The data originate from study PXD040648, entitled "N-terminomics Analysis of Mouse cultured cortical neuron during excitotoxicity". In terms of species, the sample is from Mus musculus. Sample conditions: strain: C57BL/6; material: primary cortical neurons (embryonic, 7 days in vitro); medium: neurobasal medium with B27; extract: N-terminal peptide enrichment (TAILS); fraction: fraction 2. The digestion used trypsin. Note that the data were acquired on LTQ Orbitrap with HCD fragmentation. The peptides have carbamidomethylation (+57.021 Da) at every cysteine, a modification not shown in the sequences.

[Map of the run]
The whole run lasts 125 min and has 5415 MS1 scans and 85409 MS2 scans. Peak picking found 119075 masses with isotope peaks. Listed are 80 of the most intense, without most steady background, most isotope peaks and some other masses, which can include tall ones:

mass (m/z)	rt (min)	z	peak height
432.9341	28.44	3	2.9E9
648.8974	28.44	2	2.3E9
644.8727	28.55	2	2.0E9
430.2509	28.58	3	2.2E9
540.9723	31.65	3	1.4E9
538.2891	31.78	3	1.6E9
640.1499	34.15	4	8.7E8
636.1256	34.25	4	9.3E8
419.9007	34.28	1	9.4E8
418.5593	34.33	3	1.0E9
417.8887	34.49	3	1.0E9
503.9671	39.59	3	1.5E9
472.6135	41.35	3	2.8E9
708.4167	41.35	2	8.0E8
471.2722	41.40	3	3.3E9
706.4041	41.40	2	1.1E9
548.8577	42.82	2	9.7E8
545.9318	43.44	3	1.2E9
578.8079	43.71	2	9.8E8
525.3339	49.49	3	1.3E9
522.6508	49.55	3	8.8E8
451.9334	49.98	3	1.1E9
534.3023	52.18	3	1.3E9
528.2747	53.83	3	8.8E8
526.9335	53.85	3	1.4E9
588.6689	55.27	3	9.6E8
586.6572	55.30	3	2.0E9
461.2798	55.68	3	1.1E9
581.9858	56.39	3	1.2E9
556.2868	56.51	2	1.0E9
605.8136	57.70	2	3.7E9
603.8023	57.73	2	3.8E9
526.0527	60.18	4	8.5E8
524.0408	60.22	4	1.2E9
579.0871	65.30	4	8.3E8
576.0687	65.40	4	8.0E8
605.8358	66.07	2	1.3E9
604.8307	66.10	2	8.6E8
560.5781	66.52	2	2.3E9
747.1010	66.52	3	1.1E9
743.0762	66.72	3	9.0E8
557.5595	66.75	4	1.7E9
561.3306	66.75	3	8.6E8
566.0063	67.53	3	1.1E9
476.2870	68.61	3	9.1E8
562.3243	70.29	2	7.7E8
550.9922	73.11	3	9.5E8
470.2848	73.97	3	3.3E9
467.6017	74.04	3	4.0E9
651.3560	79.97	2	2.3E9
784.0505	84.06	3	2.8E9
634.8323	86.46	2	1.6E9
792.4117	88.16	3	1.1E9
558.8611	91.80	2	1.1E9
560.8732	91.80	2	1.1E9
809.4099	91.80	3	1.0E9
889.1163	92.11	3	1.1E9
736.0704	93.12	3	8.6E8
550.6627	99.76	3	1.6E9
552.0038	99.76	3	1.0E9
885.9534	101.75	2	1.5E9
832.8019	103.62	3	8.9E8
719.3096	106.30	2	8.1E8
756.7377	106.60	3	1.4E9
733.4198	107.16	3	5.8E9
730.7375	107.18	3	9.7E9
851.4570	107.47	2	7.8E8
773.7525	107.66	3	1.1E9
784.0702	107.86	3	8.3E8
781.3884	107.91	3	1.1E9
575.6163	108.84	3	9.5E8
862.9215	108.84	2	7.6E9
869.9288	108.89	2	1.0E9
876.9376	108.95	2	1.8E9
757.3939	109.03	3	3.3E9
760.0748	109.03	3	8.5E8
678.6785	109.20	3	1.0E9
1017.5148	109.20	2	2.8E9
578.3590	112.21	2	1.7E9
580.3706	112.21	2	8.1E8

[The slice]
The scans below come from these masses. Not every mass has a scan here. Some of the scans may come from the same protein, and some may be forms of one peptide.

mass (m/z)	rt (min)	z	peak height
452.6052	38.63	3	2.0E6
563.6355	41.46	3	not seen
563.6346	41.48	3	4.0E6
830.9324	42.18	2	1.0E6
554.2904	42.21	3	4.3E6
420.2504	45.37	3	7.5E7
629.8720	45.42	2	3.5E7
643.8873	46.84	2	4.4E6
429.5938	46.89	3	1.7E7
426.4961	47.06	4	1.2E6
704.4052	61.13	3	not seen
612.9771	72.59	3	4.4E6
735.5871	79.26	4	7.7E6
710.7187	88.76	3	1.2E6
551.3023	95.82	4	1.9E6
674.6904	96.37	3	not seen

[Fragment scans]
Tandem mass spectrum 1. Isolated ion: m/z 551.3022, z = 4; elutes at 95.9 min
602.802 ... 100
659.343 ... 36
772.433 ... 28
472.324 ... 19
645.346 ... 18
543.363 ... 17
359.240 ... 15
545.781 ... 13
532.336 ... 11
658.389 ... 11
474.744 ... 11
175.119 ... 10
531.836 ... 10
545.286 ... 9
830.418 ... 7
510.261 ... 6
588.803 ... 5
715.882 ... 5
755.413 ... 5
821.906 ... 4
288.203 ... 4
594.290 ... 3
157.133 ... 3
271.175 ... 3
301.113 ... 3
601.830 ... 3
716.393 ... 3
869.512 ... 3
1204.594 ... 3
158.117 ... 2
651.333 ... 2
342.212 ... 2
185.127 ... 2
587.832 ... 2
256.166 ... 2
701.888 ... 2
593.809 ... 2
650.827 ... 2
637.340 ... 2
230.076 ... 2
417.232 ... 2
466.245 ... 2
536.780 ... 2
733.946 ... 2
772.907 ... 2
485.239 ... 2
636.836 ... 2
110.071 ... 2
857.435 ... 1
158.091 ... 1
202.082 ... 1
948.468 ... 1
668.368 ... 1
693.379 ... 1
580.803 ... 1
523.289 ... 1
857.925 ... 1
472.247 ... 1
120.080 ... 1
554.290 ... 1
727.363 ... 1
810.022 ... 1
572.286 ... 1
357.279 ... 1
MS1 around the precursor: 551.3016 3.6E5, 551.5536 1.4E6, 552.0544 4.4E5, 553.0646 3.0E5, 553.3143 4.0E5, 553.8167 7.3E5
Top hit: DQNK(+28.03)YK(+28.03)DAANLLNDALAIR
Posterior probability: 0.80
Not ruled out: another sequence or form [0.20]
Source protein: Kinesin light chain 1 (Klc1, O88447), if the peptide is right
Peak identities: 157.133 = int(AL-28), 158.091 = y1-17, 175.119 = y1, 185.127 = int(AL), 202.082 = int(ND-28), 230.076 = int(ND), 256.166 = int(ALA), 271.175 = y2-17, 288.203 = y2, 301.113 = int(NDA), 342.212 = y3-17, 359.240 = y3, 417.232 = b6(2+), 472.324 = y4, 474.744 = b7(2+), 510.261 = b8(2+), 536.780 = b9-18(2+), 543.363 = y5, 545.781 = b9(2+), 594.290 = b10-17(2+), 602.802 = b10(2+), 650.827 = b11-17(2+), 651.333 = b11-17(2+)+i, 658.389 = y6, 659.343 = b11(2+), 715.882 = b12(2+), 755.413 = y7-17, 772.433 = y7, 772.907 = b13(2+), 821.906 = b14-17(2+), 830.418 = b14(2+), 857.435 = b15-17(2+), 948.468 = b7, 1204.594 = b10

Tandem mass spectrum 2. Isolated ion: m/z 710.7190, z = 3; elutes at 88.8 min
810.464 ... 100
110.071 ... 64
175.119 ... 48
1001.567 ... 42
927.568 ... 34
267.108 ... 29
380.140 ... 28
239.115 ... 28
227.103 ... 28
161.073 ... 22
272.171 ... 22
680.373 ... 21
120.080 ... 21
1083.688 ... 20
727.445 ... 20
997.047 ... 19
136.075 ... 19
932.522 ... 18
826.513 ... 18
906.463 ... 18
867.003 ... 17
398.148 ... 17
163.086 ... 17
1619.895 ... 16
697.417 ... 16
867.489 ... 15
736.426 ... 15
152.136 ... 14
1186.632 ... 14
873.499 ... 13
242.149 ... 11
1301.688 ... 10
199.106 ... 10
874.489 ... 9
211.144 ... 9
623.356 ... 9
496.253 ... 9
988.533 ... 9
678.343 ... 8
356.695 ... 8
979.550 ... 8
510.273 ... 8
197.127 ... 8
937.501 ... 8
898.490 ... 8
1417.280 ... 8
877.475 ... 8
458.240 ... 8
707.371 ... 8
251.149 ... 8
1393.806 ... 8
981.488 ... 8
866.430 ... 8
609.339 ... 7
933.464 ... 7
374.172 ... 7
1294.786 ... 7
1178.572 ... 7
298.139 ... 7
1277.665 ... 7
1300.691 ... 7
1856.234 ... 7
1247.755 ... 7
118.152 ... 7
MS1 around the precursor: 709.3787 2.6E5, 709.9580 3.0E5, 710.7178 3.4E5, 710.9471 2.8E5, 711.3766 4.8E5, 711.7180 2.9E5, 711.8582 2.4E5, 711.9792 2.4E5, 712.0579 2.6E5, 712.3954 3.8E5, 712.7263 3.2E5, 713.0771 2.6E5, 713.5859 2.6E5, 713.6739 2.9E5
Top hit: HEMLPEFYK(+28.03)TVSPALIAR
Posterior probability: 0.90
Source protein: Cullin-associated NEDD8-dissociated protein 1 (Cand1, Q6ZQ38)
Peak identities: 110.071 = immonium H, 120.080 = immonium F, 136.075 = immonium Y, 175.119 = y1, 199.106 = int(PE-28), 211.144 = int(LP), 227.103 = int(PE), 239.115 = a2, 267.108 = b2, 374.172 = int(EML), 380.140 = b3-18, 398.148 = b3, 697.417 = y12(2+), 727.445 = y7, 810.464 = y14(2+), 826.513 = y8, 867.003 = y15(2+), 927.568 = y9, 932.522 = y16(2+), 988.533 = y17-17(2+), 997.047 = y17(2+), 1083.688 = y10, 1393.806 = y12, 1619.895 = y14

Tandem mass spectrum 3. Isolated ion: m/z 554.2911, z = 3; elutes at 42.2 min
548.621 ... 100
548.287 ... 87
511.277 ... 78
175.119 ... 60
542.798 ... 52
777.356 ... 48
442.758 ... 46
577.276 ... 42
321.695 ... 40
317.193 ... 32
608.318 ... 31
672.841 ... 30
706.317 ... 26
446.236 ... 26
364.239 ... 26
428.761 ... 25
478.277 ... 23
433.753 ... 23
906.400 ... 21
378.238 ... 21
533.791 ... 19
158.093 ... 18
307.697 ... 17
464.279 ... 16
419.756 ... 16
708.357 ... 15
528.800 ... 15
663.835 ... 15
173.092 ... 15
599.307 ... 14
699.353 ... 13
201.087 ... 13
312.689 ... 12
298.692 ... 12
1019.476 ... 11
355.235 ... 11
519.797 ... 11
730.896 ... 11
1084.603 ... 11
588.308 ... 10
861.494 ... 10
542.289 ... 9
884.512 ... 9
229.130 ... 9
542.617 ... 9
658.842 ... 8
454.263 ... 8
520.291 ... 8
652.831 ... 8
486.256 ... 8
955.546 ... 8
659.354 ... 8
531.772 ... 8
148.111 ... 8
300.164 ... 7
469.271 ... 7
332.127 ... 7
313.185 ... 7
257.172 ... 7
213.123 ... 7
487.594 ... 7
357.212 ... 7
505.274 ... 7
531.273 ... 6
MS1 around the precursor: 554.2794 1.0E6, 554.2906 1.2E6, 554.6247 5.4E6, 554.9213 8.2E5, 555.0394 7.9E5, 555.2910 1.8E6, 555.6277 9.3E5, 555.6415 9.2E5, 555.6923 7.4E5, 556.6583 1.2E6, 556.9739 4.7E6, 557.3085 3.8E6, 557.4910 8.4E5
Top hit: EAK(+28.03)EK(+28.03)LEAEMEAAR
Posterior probability: 0.90
Source protein: Paraspeckle component 1 (Pspc1, Q8R326)
Peak identities: 158.093 = y1-17, 173.092 = a2, 175.119 = y1, 201.087 = b2, 229.130 = y2-17, 300.164 = y3-17, 312.689 = b5-18(2+), 313.185 = b5-17(2+), 317.193 = y3, 321.695 = b5(2+), 332.127 = int(AEM), 357.212 = b3, 378.238 = b6(2+), 433.753 = b7-18(2+), 442.758 = b7(2+), 446.236 = y4, 469.271 = b8-18(2+), 478.277 = b8(2+), 486.256 = b4, 487.594 = y12(3+), 511.277 = y13(3+), 533.791 = b9-18(2+), 542.798 = b9(2+), 548.287 = p-18(3+), 548.621 = p-17(3+), 577.276 = y5, 588.308 = y10(2+), 599.307 = b10-18(2+), 608.318 = b10(2+), 652.831 = y11(2+), 663.835 = b11-18(2+), 672.841 = b11(2+), 699.353 = b12-18(2+), 706.317 = y6, 708.357 = b12(2+), 730.896 = y12(2+), 777.356 = y7, 884.512 = b7, 906.400 = y8, 955.546 = b8, 1019.476 = y9

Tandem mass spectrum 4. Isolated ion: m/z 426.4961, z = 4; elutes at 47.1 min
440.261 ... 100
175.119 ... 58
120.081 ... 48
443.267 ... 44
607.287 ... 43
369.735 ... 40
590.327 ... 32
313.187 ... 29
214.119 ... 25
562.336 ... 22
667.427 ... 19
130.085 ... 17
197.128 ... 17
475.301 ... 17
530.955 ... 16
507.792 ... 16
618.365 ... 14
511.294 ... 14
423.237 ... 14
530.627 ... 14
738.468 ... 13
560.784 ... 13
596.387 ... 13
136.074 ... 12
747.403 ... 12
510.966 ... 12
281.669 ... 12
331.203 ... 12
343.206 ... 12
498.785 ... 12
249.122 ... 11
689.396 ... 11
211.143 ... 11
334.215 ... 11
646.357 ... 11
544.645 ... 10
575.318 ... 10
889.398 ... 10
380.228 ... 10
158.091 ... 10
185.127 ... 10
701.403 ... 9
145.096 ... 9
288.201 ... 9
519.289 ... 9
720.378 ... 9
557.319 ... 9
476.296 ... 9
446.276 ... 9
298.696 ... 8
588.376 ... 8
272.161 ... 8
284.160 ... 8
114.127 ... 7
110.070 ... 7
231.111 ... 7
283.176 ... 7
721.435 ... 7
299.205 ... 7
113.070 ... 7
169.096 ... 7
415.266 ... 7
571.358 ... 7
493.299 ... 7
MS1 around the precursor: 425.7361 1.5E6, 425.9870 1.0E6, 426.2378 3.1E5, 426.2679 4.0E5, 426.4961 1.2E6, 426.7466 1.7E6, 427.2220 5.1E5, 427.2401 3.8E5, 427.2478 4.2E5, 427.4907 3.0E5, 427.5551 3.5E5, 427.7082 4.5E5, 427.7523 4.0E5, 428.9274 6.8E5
Top hit: ATGK(+28.03)GFVEFAAK(+28.03)PPAR
Posterior probability: 0.60
Not ruled out: another sequence or form [0.40]
Source protein: Paraspeckle component 1 (Pspc1, Q8R326), if the peptide is right
Peak identities: 120.081 = immonium F, 145.096 = a2, 158.091 = y1-17, 169.096 = int(PA), 175.119 = y1, 298.696 = y5(2+), 299.205 = int(AAK(+28.03)), 334.215 = y6(2+), 343.206 = y3, 369.735 = y7(2+), 415.266 = a5, 423.237 = y4-17, 440.261 = y4, 443.267 = b5, 446.276 = int(FAAK(+28.03)), 498.785 = y9-18(2+), 507.792 = y9(2+), 510.966 = y14(3+), 544.645 = y15(3+), 557.319 = y10(2+), 562.336 = a6, 590.327 = b6, 596.387 = y5, 667.427 = y6, 689.396 = b7, 721.435 = y7-17, 738.468 = y7

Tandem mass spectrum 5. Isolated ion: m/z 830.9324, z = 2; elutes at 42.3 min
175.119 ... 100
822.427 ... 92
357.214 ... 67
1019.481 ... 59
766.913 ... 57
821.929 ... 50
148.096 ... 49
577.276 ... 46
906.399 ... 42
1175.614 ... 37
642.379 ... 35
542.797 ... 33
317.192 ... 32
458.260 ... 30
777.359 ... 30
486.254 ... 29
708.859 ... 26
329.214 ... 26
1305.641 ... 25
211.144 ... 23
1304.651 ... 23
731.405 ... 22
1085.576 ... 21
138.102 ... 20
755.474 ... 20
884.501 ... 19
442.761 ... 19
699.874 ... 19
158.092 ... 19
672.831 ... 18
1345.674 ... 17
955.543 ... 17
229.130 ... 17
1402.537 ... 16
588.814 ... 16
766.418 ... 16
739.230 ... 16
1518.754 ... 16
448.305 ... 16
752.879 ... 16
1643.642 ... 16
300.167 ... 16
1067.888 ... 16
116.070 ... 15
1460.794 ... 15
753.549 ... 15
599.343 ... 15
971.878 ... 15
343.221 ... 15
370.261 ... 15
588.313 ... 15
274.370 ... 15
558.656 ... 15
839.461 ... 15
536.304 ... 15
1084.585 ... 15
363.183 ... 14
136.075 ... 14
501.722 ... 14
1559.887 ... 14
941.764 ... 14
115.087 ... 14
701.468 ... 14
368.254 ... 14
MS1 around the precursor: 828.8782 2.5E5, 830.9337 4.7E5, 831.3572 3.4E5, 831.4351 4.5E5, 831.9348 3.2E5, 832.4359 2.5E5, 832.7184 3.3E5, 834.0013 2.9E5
Same neutral mass as scan 3, in a different charge state and at about the same time. Shared peaks include that scan's b11(2+), y1, y3, y5, y7, y8, y9 and y10(2+).
Top hit: EAK(+28.03)EK(+28.03)LEAEMEAAR
Posterior probability: 0.90
Source protein: Paraspeckle component 1 (Pspc1, Q8R326)
Peak identities: 158.092 = y1-17, 175.119 = y1, 229.130 = y2-17, 300.167 = y3-17, 317.192 = y3, 329.214 = a3, 357.214 = b3, 442.761 = b7(2+), 458.260 = a4, 486.254 = b4, 542.797 = b9(2+), 577.276 = y5, 588.313 = y10(2+), 588.814 = y10(2+)+i, 642.379 = b5, 672.831 = b11(2+), 755.474 = b6, 766.418 = y13(2+), 777.359 = y7, 821.929 = p-18(2+), 822.427 = p-17(2+), 884.501 = b7, 906.399 = y8, 955.543 = b8, 1019.481 = y9, 1084.585 = b9, 1175.614 = y10, 1304.651 = y11, 1460.794 = y12

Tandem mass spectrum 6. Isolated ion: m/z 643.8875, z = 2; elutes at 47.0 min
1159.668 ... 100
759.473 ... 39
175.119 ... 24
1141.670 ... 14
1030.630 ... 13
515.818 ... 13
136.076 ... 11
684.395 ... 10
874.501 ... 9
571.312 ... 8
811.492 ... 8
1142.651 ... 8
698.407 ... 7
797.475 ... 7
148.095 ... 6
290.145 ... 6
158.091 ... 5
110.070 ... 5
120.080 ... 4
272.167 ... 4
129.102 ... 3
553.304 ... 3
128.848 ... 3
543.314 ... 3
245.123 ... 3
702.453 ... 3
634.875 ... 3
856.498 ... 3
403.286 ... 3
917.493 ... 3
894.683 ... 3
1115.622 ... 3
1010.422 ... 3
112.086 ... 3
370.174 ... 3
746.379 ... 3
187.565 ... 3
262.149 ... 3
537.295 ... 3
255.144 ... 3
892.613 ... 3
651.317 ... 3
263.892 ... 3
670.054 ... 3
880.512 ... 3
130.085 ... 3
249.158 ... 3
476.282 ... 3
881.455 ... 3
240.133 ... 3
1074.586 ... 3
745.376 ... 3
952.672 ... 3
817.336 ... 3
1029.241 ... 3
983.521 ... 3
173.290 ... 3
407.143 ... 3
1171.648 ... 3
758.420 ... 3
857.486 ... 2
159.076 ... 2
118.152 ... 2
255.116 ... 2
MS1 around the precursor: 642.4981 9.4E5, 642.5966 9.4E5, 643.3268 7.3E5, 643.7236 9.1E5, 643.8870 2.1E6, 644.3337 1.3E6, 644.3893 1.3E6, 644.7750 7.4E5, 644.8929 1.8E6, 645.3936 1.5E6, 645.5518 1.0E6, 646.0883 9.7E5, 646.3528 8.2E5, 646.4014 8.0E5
Top hit: (+28.03)-VEK(+28.03)DGLILTSR
Posterior probability: 0.90
Source protein: Parkinson disease protein 7 homolog (Park7, Q99LX0)
Peak identities: 112.086 = immonium R-17, 158.091 = y1-17, 175.119 = y1, 245.123 = y2-17, 262.149 = y2, 476.282 = y4, 515.818 = y9(2+), 634.875 = p-18(2+), 698.407 = b6, 702.453 = y6, 759.473 = y7, 811.492 = b7, 856.498 = y8-18, 874.501 = y8, 1030.630 = y9, 1141.670 = y10-18, 1142.651 = y10-17, 1159.668 = y10

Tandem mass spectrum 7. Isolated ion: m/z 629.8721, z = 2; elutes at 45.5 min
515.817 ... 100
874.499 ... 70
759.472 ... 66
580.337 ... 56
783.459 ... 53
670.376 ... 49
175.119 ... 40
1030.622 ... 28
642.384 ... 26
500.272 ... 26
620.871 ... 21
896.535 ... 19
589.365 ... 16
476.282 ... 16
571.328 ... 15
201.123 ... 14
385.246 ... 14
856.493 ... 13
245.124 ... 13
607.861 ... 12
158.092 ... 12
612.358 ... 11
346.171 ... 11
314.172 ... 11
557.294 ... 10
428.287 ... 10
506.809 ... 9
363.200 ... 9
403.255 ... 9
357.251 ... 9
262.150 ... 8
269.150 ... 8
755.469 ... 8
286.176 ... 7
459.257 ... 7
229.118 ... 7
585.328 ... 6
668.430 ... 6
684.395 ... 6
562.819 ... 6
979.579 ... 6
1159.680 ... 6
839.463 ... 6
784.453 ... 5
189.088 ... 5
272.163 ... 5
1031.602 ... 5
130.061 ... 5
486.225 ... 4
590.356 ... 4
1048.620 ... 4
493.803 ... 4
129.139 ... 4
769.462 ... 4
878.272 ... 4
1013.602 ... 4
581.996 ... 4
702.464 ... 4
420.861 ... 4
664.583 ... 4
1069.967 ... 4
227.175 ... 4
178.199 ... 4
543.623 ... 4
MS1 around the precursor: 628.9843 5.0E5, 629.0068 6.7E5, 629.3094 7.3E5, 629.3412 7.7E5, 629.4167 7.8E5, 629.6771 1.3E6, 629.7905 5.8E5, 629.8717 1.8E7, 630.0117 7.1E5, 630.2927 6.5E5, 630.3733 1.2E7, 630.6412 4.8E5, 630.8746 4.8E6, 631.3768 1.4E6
Compared with scan 6, the neutral mass is about 28.03 Da lighter. Recurring here: scan 6's y1, y2, y4, y7, y8, y9 and y9(2+). Shifted by that mass: scan 6's b6 to 670.376, b7 to 783.459.
Top hit: VEK(+28.03)DGLILTSR
Posterior probability: 0.90
Source protein: Parkinson disease protein 7 homolog (Park7, Q99LX0)
Peak identities: 158.092 = y1-17, 175.119 = y1, 189.088 = int(TS), 201.123 = a2, 227.175 = int(LI), 229.118 = b2, 245.124 = y2-17, 262.150 = y2, 272.163 = int(K(+28.03)D), 286.176 = int(EK(+28.03)), 346.171 = y3-17, 357.251 = a3, 363.200 = y3, 385.246 = b3, 459.257 = y4-17, 476.282 = y4, 500.272 = b4, 506.809 = y9-18(2+), 515.817 = y9(2+), 557.294 = b5, 571.328 = y10-18(2+), 580.337 = y10(2+), 589.365 = y5, 620.871 = p-18(2+), 642.384 = a6, 670.376 = b6, 755.469 = a7, 759.472 = y7, 783.459 = b7, 856.493 = y8-18, 874.499 = y8, 896.535 = b8, 979.579 = b9-18, 1013.602 = y9-17, 1030.622 = y9

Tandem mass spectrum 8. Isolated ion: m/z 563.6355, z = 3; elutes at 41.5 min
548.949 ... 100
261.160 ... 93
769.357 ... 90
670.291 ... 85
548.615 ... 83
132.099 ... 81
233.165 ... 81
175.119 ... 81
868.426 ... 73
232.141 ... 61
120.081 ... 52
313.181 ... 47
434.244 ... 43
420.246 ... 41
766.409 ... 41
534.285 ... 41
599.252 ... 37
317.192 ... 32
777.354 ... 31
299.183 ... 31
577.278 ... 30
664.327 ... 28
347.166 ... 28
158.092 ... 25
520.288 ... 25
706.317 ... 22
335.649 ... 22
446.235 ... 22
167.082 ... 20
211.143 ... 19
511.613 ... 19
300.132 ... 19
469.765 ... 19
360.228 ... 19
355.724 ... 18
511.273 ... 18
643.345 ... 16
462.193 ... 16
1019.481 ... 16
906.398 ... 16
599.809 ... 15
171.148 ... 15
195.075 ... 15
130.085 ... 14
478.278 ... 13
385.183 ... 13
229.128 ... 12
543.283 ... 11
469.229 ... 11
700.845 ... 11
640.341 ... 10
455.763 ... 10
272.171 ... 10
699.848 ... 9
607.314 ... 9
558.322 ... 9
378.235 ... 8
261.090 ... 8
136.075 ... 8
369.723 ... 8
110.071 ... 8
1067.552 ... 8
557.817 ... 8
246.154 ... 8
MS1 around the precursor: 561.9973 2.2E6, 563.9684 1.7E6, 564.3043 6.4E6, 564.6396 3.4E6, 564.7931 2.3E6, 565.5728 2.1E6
Relative to scan 3, this peptide measures about 28.03 Da heavier. Shared peaks include that scan's y3, y4, y5, y6, y7, y8, y9 and y13(3+).
Top hit: (+28.03)-EAK(+28.03)EK(+28.03)LEAEMEAAR
Posterior probability: 0.90
Source protein: Paraspeckle component 1 (Pspc1, Q8R326)
Peak identities: 130.085 = a1, 158.092 = y1-17, 175.119 = y1, 229.128 = y2-17, 246.154 = y2, 299.183 = y3-18, 317.192 = y3, 446.235 = y4, 511.273 = y13(3+), 577.278 = y5, 706.317 = y6, 766.409 = y13(2+), 777.354 = y7, 906.398 = y8, 1019.481 = y9

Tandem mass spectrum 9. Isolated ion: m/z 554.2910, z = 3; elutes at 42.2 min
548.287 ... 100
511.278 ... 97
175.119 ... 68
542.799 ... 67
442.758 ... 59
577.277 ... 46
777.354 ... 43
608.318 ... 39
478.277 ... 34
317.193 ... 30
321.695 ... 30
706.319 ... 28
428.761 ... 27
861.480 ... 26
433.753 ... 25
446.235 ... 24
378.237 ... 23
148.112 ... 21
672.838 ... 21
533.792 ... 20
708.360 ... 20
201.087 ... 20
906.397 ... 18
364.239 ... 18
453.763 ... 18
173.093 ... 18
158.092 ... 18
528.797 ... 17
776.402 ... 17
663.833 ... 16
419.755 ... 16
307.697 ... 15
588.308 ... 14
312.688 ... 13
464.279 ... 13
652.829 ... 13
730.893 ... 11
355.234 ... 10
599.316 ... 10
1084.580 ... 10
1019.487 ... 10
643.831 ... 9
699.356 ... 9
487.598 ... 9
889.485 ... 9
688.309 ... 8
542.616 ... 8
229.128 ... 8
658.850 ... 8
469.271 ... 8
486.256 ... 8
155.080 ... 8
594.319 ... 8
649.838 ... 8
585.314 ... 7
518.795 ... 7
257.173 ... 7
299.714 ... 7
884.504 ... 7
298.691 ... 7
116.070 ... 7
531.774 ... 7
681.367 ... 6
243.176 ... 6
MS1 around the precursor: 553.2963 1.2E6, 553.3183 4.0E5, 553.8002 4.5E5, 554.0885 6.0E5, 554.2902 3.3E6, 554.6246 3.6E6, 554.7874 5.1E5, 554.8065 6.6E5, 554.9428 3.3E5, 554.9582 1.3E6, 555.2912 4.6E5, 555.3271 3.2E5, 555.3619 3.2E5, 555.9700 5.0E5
Same precursor as scan 3 and at about the same time. Recurring here: that scan's y7, y8, y9, y10(2+), y11(2+), y12(2+), y12(3+) and y13(3+).
Top hit: EAK(+28.03)EK(+28.03)LEAEMEAAR
Posterior probability: 0.90
Source protein: Paraspeckle component 1 (Pspc1, Q8R326)
Peak identities: 158.092 = y1-17, 173.093 = a2, 175.119 = y1, 201.087 = b2, 229.128 = y2-17, 312.688 = b5-18(2+), 317.193 = y3, 321.695 = b5(2+), 378.237 = b6(2+), 433.753 = b7-18(2+), 442.758 = b7(2+), 446.235 = y4, 469.271 = b8-18(2+), 478.277 = b8(2+), 486.256 = b4, 487.598 = y12(3+), 511.278 = y13(3+), 533.792 = b9-18(2+), 542.799 = b9(2+), 548.287 = p-18(3+), 577.277 = y5, 588.308 = y10(2+), 599.316 = b10-18(2+), 608.318 = b10(2+), 652.829 = y11(2+), 663.833 = b11-18(2+), 672.838 = b11(2+), 688.309 = y6-18, 699.356 = b12-18(2+), 706.319 = y6, 708.360 = b12(2+), 730.893 = y12(2+), 777.354 = y7, 884.504 = b7, 906.397 = y8, 1019.487 = y9, 1084.580 = b9

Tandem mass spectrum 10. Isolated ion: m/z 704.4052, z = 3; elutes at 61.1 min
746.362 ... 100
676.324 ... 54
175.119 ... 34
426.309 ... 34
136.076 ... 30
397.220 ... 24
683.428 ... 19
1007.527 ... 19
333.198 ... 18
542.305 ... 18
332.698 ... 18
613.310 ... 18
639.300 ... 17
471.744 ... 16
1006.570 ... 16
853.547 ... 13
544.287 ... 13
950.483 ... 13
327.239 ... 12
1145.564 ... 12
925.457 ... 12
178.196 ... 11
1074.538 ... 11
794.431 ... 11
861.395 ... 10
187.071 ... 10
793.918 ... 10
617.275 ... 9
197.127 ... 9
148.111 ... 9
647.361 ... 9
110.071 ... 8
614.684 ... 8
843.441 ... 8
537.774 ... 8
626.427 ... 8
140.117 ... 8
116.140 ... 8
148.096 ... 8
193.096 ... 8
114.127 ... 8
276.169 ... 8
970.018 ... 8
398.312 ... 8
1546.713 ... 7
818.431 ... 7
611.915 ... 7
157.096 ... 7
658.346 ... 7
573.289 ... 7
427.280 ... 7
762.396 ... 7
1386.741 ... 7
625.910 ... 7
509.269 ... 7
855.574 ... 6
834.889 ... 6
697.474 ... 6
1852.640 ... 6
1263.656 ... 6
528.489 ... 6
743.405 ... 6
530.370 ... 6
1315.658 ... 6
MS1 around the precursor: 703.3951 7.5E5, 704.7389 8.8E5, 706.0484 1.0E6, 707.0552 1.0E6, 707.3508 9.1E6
Top hit: (+28.03)-AGIK(+28.03)VTVAGLAGK(+28.03)DPVQCSR
Posterior probability: 0.90
Source protein: Parkinson disease protein 7 homolog (Park7, Q99LX0)
Peak identities: 157.096 = b2, 175.119 = y1, 197.127 = int(PV), 327.239 = int(GIK(+28.03)), 398.312 = a4, 426.309 = b4, 427.280 = b9(2+), 509.269 = y8(2+), 537.774 = y9(2+), 573.289 = y10(2+), 614.684 = y17(3+), 625.910 = b13(2+), 626.427 = b6, 658.346 = y12(2+), 683.428 = b14(2+), 743.405 = y14(2+), 746.362 = y6, 793.918 = y15(2+), 843.441 = y16(2+), 853.547 = b9, 861.395 = y7, 1006.570 = y19(2+), 1074.538 = y9, 1145.564 = y10, 1315.658 = y12, 1386.741 = y13

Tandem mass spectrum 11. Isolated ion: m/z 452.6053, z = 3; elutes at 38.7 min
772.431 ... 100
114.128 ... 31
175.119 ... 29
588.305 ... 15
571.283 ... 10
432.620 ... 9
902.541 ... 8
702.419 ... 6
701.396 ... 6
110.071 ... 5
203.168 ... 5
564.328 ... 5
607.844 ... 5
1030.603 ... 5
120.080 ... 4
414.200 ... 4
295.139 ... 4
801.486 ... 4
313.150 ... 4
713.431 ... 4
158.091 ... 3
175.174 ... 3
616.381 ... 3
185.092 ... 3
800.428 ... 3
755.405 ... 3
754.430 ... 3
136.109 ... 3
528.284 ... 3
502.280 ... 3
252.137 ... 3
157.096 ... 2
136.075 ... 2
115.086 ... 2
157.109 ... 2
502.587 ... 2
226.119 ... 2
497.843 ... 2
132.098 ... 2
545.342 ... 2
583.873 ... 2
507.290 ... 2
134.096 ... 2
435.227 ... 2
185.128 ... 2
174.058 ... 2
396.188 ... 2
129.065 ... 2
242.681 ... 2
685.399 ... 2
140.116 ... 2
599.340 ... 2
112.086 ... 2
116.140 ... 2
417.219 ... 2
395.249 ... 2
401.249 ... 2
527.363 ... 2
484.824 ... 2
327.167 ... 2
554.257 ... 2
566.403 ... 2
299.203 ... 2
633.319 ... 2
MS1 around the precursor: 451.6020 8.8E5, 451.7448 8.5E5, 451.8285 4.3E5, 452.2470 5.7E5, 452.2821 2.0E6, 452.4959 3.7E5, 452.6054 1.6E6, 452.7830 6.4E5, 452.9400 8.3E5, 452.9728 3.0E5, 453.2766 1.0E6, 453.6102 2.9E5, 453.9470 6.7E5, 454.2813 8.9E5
Top hit: (+28.03)-LSPQTVNSVAK(+28.03)R
Posterior probability: 0.90
Source protein: Sorcin (Sri, Q6P069)
Peak identities: 112.086 = immonium R-17, 114.128 = a1, 157.109 = y1-18, 158.091 = y1-17, 175.119 = y1, 295.139 = int(SPQ-18), 313.150 = int(SPQ), 327.167 = int(PQT), 401.249 = y7(2+), 414.200 = int(SPQT), 507.290 = y9-17(2+), 564.328 = y10(2+), 599.340 = y11-17(2+), 607.844 = y11(2+), 685.399 = y6-17, 702.419 = y6, 801.486 = y7, 902.541 = y8, 1030.603 = y9

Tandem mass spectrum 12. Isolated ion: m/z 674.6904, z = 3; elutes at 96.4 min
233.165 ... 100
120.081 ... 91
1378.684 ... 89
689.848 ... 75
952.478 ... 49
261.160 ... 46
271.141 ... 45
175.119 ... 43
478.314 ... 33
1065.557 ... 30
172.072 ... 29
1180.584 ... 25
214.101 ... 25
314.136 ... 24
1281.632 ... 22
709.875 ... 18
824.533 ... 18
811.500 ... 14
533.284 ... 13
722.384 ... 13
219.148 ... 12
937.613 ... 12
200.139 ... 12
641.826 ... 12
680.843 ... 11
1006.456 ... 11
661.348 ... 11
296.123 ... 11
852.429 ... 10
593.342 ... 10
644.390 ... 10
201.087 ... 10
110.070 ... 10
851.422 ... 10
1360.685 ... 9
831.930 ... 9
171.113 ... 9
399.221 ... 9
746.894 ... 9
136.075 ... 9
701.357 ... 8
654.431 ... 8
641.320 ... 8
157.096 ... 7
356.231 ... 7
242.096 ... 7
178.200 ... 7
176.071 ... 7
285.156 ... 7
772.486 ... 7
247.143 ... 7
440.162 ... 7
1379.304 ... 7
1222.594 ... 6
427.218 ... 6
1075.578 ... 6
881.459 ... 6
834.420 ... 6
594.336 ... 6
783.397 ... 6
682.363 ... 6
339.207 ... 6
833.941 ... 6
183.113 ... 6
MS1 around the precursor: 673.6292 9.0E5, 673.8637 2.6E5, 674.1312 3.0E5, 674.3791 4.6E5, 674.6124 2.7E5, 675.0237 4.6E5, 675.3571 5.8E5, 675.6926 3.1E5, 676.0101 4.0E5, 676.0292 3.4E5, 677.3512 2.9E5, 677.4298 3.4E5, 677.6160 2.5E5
Top hit: LFVGNLPTDITEEDFK(+28.03)R
Posterior probability: 0.90
Source protein: Paraspeckle component 1 (Pspc1, Q8R326)
Peak identities: 120.081 = immonium F, 157.096 = int(VG), 172.072 = int(GN), 175.119 = y1, 219.148 = int(FV-28), 233.165 = a2, 247.143 = int(FV), 261.160 = b2, 271.141 = int(VGN), 285.156 = int(GNL), 296.123 = int(PTD-18), 314.136 = int(PTD), 427.218 = int(LPTD), 478.314 = y3, 533.284 = y8(2+), 593.342 = y4, 641.320 = y10(2+), 641.826 = y10(2+)+i, 680.843 = y11-18(2+), 689.848 = y11(2+), 722.384 = y5, 851.422 = y6, 852.429 = y6+i, 881.459 = y15(2+), 952.478 = y7, 1065.557 = y8, 1180.584 = y9, 1281.632 = y10, 1360.685 = y11-18, 1378.684 = y11

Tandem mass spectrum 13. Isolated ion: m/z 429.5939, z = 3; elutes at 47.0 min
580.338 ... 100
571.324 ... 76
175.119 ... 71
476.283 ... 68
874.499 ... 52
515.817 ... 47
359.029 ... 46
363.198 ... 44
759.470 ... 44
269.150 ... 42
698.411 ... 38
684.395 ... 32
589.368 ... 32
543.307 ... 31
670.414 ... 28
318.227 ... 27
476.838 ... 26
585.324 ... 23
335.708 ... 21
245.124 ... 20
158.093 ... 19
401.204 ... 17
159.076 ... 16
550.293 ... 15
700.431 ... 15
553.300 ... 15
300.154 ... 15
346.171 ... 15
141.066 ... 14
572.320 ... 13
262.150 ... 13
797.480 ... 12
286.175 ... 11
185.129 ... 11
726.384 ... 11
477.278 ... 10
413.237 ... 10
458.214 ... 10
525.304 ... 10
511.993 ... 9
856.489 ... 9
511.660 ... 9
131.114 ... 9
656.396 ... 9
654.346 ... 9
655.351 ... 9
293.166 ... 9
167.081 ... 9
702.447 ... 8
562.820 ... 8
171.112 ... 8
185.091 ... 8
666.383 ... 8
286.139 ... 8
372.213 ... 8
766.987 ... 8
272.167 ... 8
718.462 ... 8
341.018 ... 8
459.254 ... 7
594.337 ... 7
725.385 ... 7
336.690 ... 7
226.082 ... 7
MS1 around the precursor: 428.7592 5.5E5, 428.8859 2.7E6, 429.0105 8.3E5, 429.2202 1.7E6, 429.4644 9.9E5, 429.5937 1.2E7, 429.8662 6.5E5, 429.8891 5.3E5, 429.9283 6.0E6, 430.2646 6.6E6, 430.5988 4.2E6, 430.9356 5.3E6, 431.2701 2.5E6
The same neutral mass as scan 6, at another charge and at about the same time. Recurring here: that scan's b6, y1, y2, y4, y6, y7, y8 and y9(2+).
Top hit: (+28.03)-VEK(+28.03)DGLILTSR
Posterior probability: 0.90
Source protein: Parkinson disease protein 7 homolog (Park7, Q99LX0)
Peak identities: 158.093 = y1-17, 171.112 = int(GL), 175.119 = y1, 245.124 = y2-17, 262.150 = y2, 286.139 = int(DGL), 286.175 = int(EK(+28.03)), 293.166 = b5(2+), 346.171 = y3-17, 363.198 = y3, 401.204 = int(EK(+28.03)D), 459.254 = y4-17, 476.283 = y4, 515.817 = y9(2+), 580.338 = y10(2+), 585.324 = b5, 589.368 = y5, 670.414 = a6, 698.411 = b6, 702.447 = y6, 759.470 = y7, 856.489 = y8-18, 874.499 = y8

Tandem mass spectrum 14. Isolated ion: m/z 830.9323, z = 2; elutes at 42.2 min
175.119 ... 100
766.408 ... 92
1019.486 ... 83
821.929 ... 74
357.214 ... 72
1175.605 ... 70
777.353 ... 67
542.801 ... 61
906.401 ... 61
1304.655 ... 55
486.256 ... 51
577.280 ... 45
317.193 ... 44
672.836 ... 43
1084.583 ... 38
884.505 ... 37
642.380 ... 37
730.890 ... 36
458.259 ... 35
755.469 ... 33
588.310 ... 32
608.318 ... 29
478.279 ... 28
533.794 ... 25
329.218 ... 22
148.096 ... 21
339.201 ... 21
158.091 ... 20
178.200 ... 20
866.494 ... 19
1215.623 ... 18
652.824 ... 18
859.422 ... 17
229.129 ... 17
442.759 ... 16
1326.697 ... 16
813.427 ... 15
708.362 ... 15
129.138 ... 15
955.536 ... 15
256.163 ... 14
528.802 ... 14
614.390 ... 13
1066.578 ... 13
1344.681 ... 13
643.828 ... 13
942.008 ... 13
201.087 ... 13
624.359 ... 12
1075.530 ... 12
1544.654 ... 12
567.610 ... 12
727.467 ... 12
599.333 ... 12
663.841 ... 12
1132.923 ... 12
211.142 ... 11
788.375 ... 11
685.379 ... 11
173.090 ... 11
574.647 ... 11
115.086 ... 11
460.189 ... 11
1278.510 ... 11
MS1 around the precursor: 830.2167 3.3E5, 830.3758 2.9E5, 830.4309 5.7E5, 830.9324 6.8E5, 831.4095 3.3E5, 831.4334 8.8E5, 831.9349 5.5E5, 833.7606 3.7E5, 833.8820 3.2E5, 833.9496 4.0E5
Same precursor as scan 5 and at about the same time. The peaks in common include scan 5's y5, y7, y8, y9, y10, y10(2+), y11 and y13(2+).
Top hit: EAK(+28.03)EK(+28.03)LEAEMEAAR
Posterior probability: 0.90
Source protein: Paraspeckle component 1 (Pspc1, Q8R326)
Peak identities: 158.091 = y1-17, 173.090 = a2, 175.119 = y1, 201.087 = b2, 229.129 = y2-17, 317.193 = y3, 329.218 = a3, 339.201 = b3-18, 357.214 = b3, 442.759 = b7(2+), 458.259 = a4, 478.279 = b8(2+), 486.256 = b4, 533.794 = b9-18(2+), 542.801 = b9(2+), 577.280 = y5, 588.310 = y10(2+), 608.318 = b10(2+), 614.390 = a5, 624.359 = b5-18, 642.380 = b5, 643.828 = y11-18(2+), 652.824 = y11(2+), 663.841 = b11-18(2+), 672.836 = b11(2+), 708.362 = b12(2+), 727.467 = a6, 730.890 = y12(2+), 755.469 = b6, 766.408 = y13(2+), 777.353 = y7, 821.929 = p-18(2+), 866.494 = b7-18, 884.505 = b7, 906.401 = y8, 955.536 = b8, 1019.486 = y9, 1066.578 = b9-18, 1084.583 = b9, 1175.605 = y10, 1215.623 = b10, 1304.655 = y11, 1344.681 = b11

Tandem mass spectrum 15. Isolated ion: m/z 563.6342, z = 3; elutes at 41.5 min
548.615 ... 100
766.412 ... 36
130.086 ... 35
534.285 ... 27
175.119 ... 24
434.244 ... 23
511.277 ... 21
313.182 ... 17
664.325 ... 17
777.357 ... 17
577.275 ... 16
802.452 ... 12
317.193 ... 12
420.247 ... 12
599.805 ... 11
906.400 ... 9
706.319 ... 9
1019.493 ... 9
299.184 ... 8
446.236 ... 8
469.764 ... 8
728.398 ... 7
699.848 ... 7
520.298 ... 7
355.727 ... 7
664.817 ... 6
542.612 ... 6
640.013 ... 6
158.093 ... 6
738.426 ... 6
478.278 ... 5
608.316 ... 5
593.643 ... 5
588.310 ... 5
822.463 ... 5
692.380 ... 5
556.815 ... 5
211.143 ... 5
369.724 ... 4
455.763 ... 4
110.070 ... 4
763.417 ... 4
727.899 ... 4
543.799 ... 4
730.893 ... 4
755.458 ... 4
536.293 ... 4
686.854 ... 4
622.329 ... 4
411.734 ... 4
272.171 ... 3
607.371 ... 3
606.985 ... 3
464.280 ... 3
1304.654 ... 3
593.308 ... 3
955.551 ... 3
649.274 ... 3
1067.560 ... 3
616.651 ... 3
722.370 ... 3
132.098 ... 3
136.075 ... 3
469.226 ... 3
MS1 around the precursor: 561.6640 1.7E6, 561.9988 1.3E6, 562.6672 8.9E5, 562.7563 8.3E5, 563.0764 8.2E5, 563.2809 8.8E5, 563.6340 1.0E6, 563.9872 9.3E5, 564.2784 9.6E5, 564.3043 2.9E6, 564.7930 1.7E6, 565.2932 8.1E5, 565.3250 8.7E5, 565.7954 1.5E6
Same precursor as scan 8 and at about the same time. Recurring here: that scan's y4, y5, y6, y7, y8, y9, y13(2+) and y13(3+).
Top hit: (+28.03)-EAK(+28.03)EK(+28.03)LEAEMEAAR
Posterior probability: 0.90
Source protein: Paraspeckle component 1 (Pspc1, Q8R326)
Peak identities: 130.086 = a1, 158.093 = y1-17, 175.119 = y1, 299.184 = y3-18, 317.193 = y3, 446.236 = y4, 511.277 = y13(3+), 556.815 = b9(2+), 577.275 = y5, 588.310 = y10(2+), 622.329 = b10(2+), 686.854 = b11(2+), 706.319 = y6, 722.370 = b12(2+), 730.893 = y12(2+), 766.412 = y13(2+), 777.357 = y7, 906.400 = y8, 1019.493 = y9, 1304.654 = y11

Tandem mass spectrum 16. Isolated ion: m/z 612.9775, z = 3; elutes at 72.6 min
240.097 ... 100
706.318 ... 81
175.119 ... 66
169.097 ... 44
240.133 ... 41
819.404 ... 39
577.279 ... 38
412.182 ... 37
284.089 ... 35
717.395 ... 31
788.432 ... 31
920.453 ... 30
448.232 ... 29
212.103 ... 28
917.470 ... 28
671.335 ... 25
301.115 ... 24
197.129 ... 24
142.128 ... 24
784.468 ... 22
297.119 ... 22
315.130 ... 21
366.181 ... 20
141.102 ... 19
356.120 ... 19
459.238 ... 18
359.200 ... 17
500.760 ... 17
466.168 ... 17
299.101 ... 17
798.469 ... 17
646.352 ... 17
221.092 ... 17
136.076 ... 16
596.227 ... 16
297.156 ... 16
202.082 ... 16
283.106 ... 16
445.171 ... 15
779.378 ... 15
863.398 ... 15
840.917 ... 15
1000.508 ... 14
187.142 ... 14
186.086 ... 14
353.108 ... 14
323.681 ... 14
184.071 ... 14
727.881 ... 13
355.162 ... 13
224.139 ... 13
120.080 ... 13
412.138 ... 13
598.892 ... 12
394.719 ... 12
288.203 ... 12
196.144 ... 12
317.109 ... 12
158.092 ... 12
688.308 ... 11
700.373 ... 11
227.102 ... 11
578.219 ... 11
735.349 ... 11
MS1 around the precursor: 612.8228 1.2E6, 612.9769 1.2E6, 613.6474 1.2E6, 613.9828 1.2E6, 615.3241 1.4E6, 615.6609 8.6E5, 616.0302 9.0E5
Top hit: (+28.03)-QGK(+28.03)FEAAETLEEAAMR
Posterior probability: 0.90
Source protein: Kinesin light chain 1 (Klc1, O88447)
Peak identities: 120.080 = immonium F, 158.092 = y1-17, 175.119 = y1, 323.681 = b5(2+), 359.200 = b6(2+), 394.719 = b7(2+), 448.232 = y4, 459.238 = b8(2+), 500.760 = b9-18(2+), 577.279 = y5, 646.352 = b5, 688.308 = y6-18, 700.373 = b6-17, 706.318 = y6, 717.395 = b6, 788.432 = b7, 819.404 = y7, 840.917 = y15(2+), 917.470 = b8, 920.453 = y8, 1000.508 = b9-18

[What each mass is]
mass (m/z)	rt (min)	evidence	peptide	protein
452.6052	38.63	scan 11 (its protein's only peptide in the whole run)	(+28.03)-LSPQTVNSVAK(+28.03)R	Sri (rests on one peptide)
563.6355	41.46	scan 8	(+28.03)-EAK(+28.03)EK(+28.03)LEAEMEAAR	Pspc1
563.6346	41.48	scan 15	(+28.03)-EAK(+28.03)EK(+28.03)LEAEMEAAR	Pspc1
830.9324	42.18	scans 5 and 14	EAK(+28.03)EK(+28.03)LEAEMEAAR	Pspc1
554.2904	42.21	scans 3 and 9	EAK(+28.03)EK(+28.03)LEAEMEAAR	Pspc1
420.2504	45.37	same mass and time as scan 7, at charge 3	VEK(+28.03)DGLILTSR	Park7
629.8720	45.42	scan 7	VEK(+28.03)DGLILTSR	Park7
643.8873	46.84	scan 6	(+28.03)-VEK(+28.03)DGLILTSR	Park7
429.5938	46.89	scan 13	(+28.03)-VEK(+28.03)DGLILTSR	Park7
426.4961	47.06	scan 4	ATGK(+28.03)GFVEFAAK(+28.03)PPAR (uncertain)	Pspc1, if the peptide is right
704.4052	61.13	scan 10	(+28.03)-AGIK(+28.03)VTVAGLAGK(+28.03)DPVQCSR	Park7
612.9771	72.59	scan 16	(+28.03)-QGK(+28.03)FEAAETLEEAAMR	Klc1
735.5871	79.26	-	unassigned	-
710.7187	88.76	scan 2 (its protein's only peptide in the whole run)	HEMLPEFYK(+28.03)TVSPALIAR	Cand1 (rests on one peptide)
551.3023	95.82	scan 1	DQNK(+28.03)YK(+28.03)DAANLLNDALAIR (uncertain)	Klc1, if the peptide is right
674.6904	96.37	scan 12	LFVGNLPTDITEEDFK(+28.03)R	Pspc1

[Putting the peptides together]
- Scans 3, 5, 8, 9, 12, 14 and 15: 2 peptides of Paraspeckle component 1 (Pspc1, Q8R326). These scans cover residues 83-99 and 298-311 of its 523 residues. Scan 4 may belong here too.
- Scans 6, 7, 10 and 13: 2 peptides of Parkinson disease protein 7 homolog (Park7, Q99LX0). These scans cover residues 29-48 and 146-156 of its 189 residues.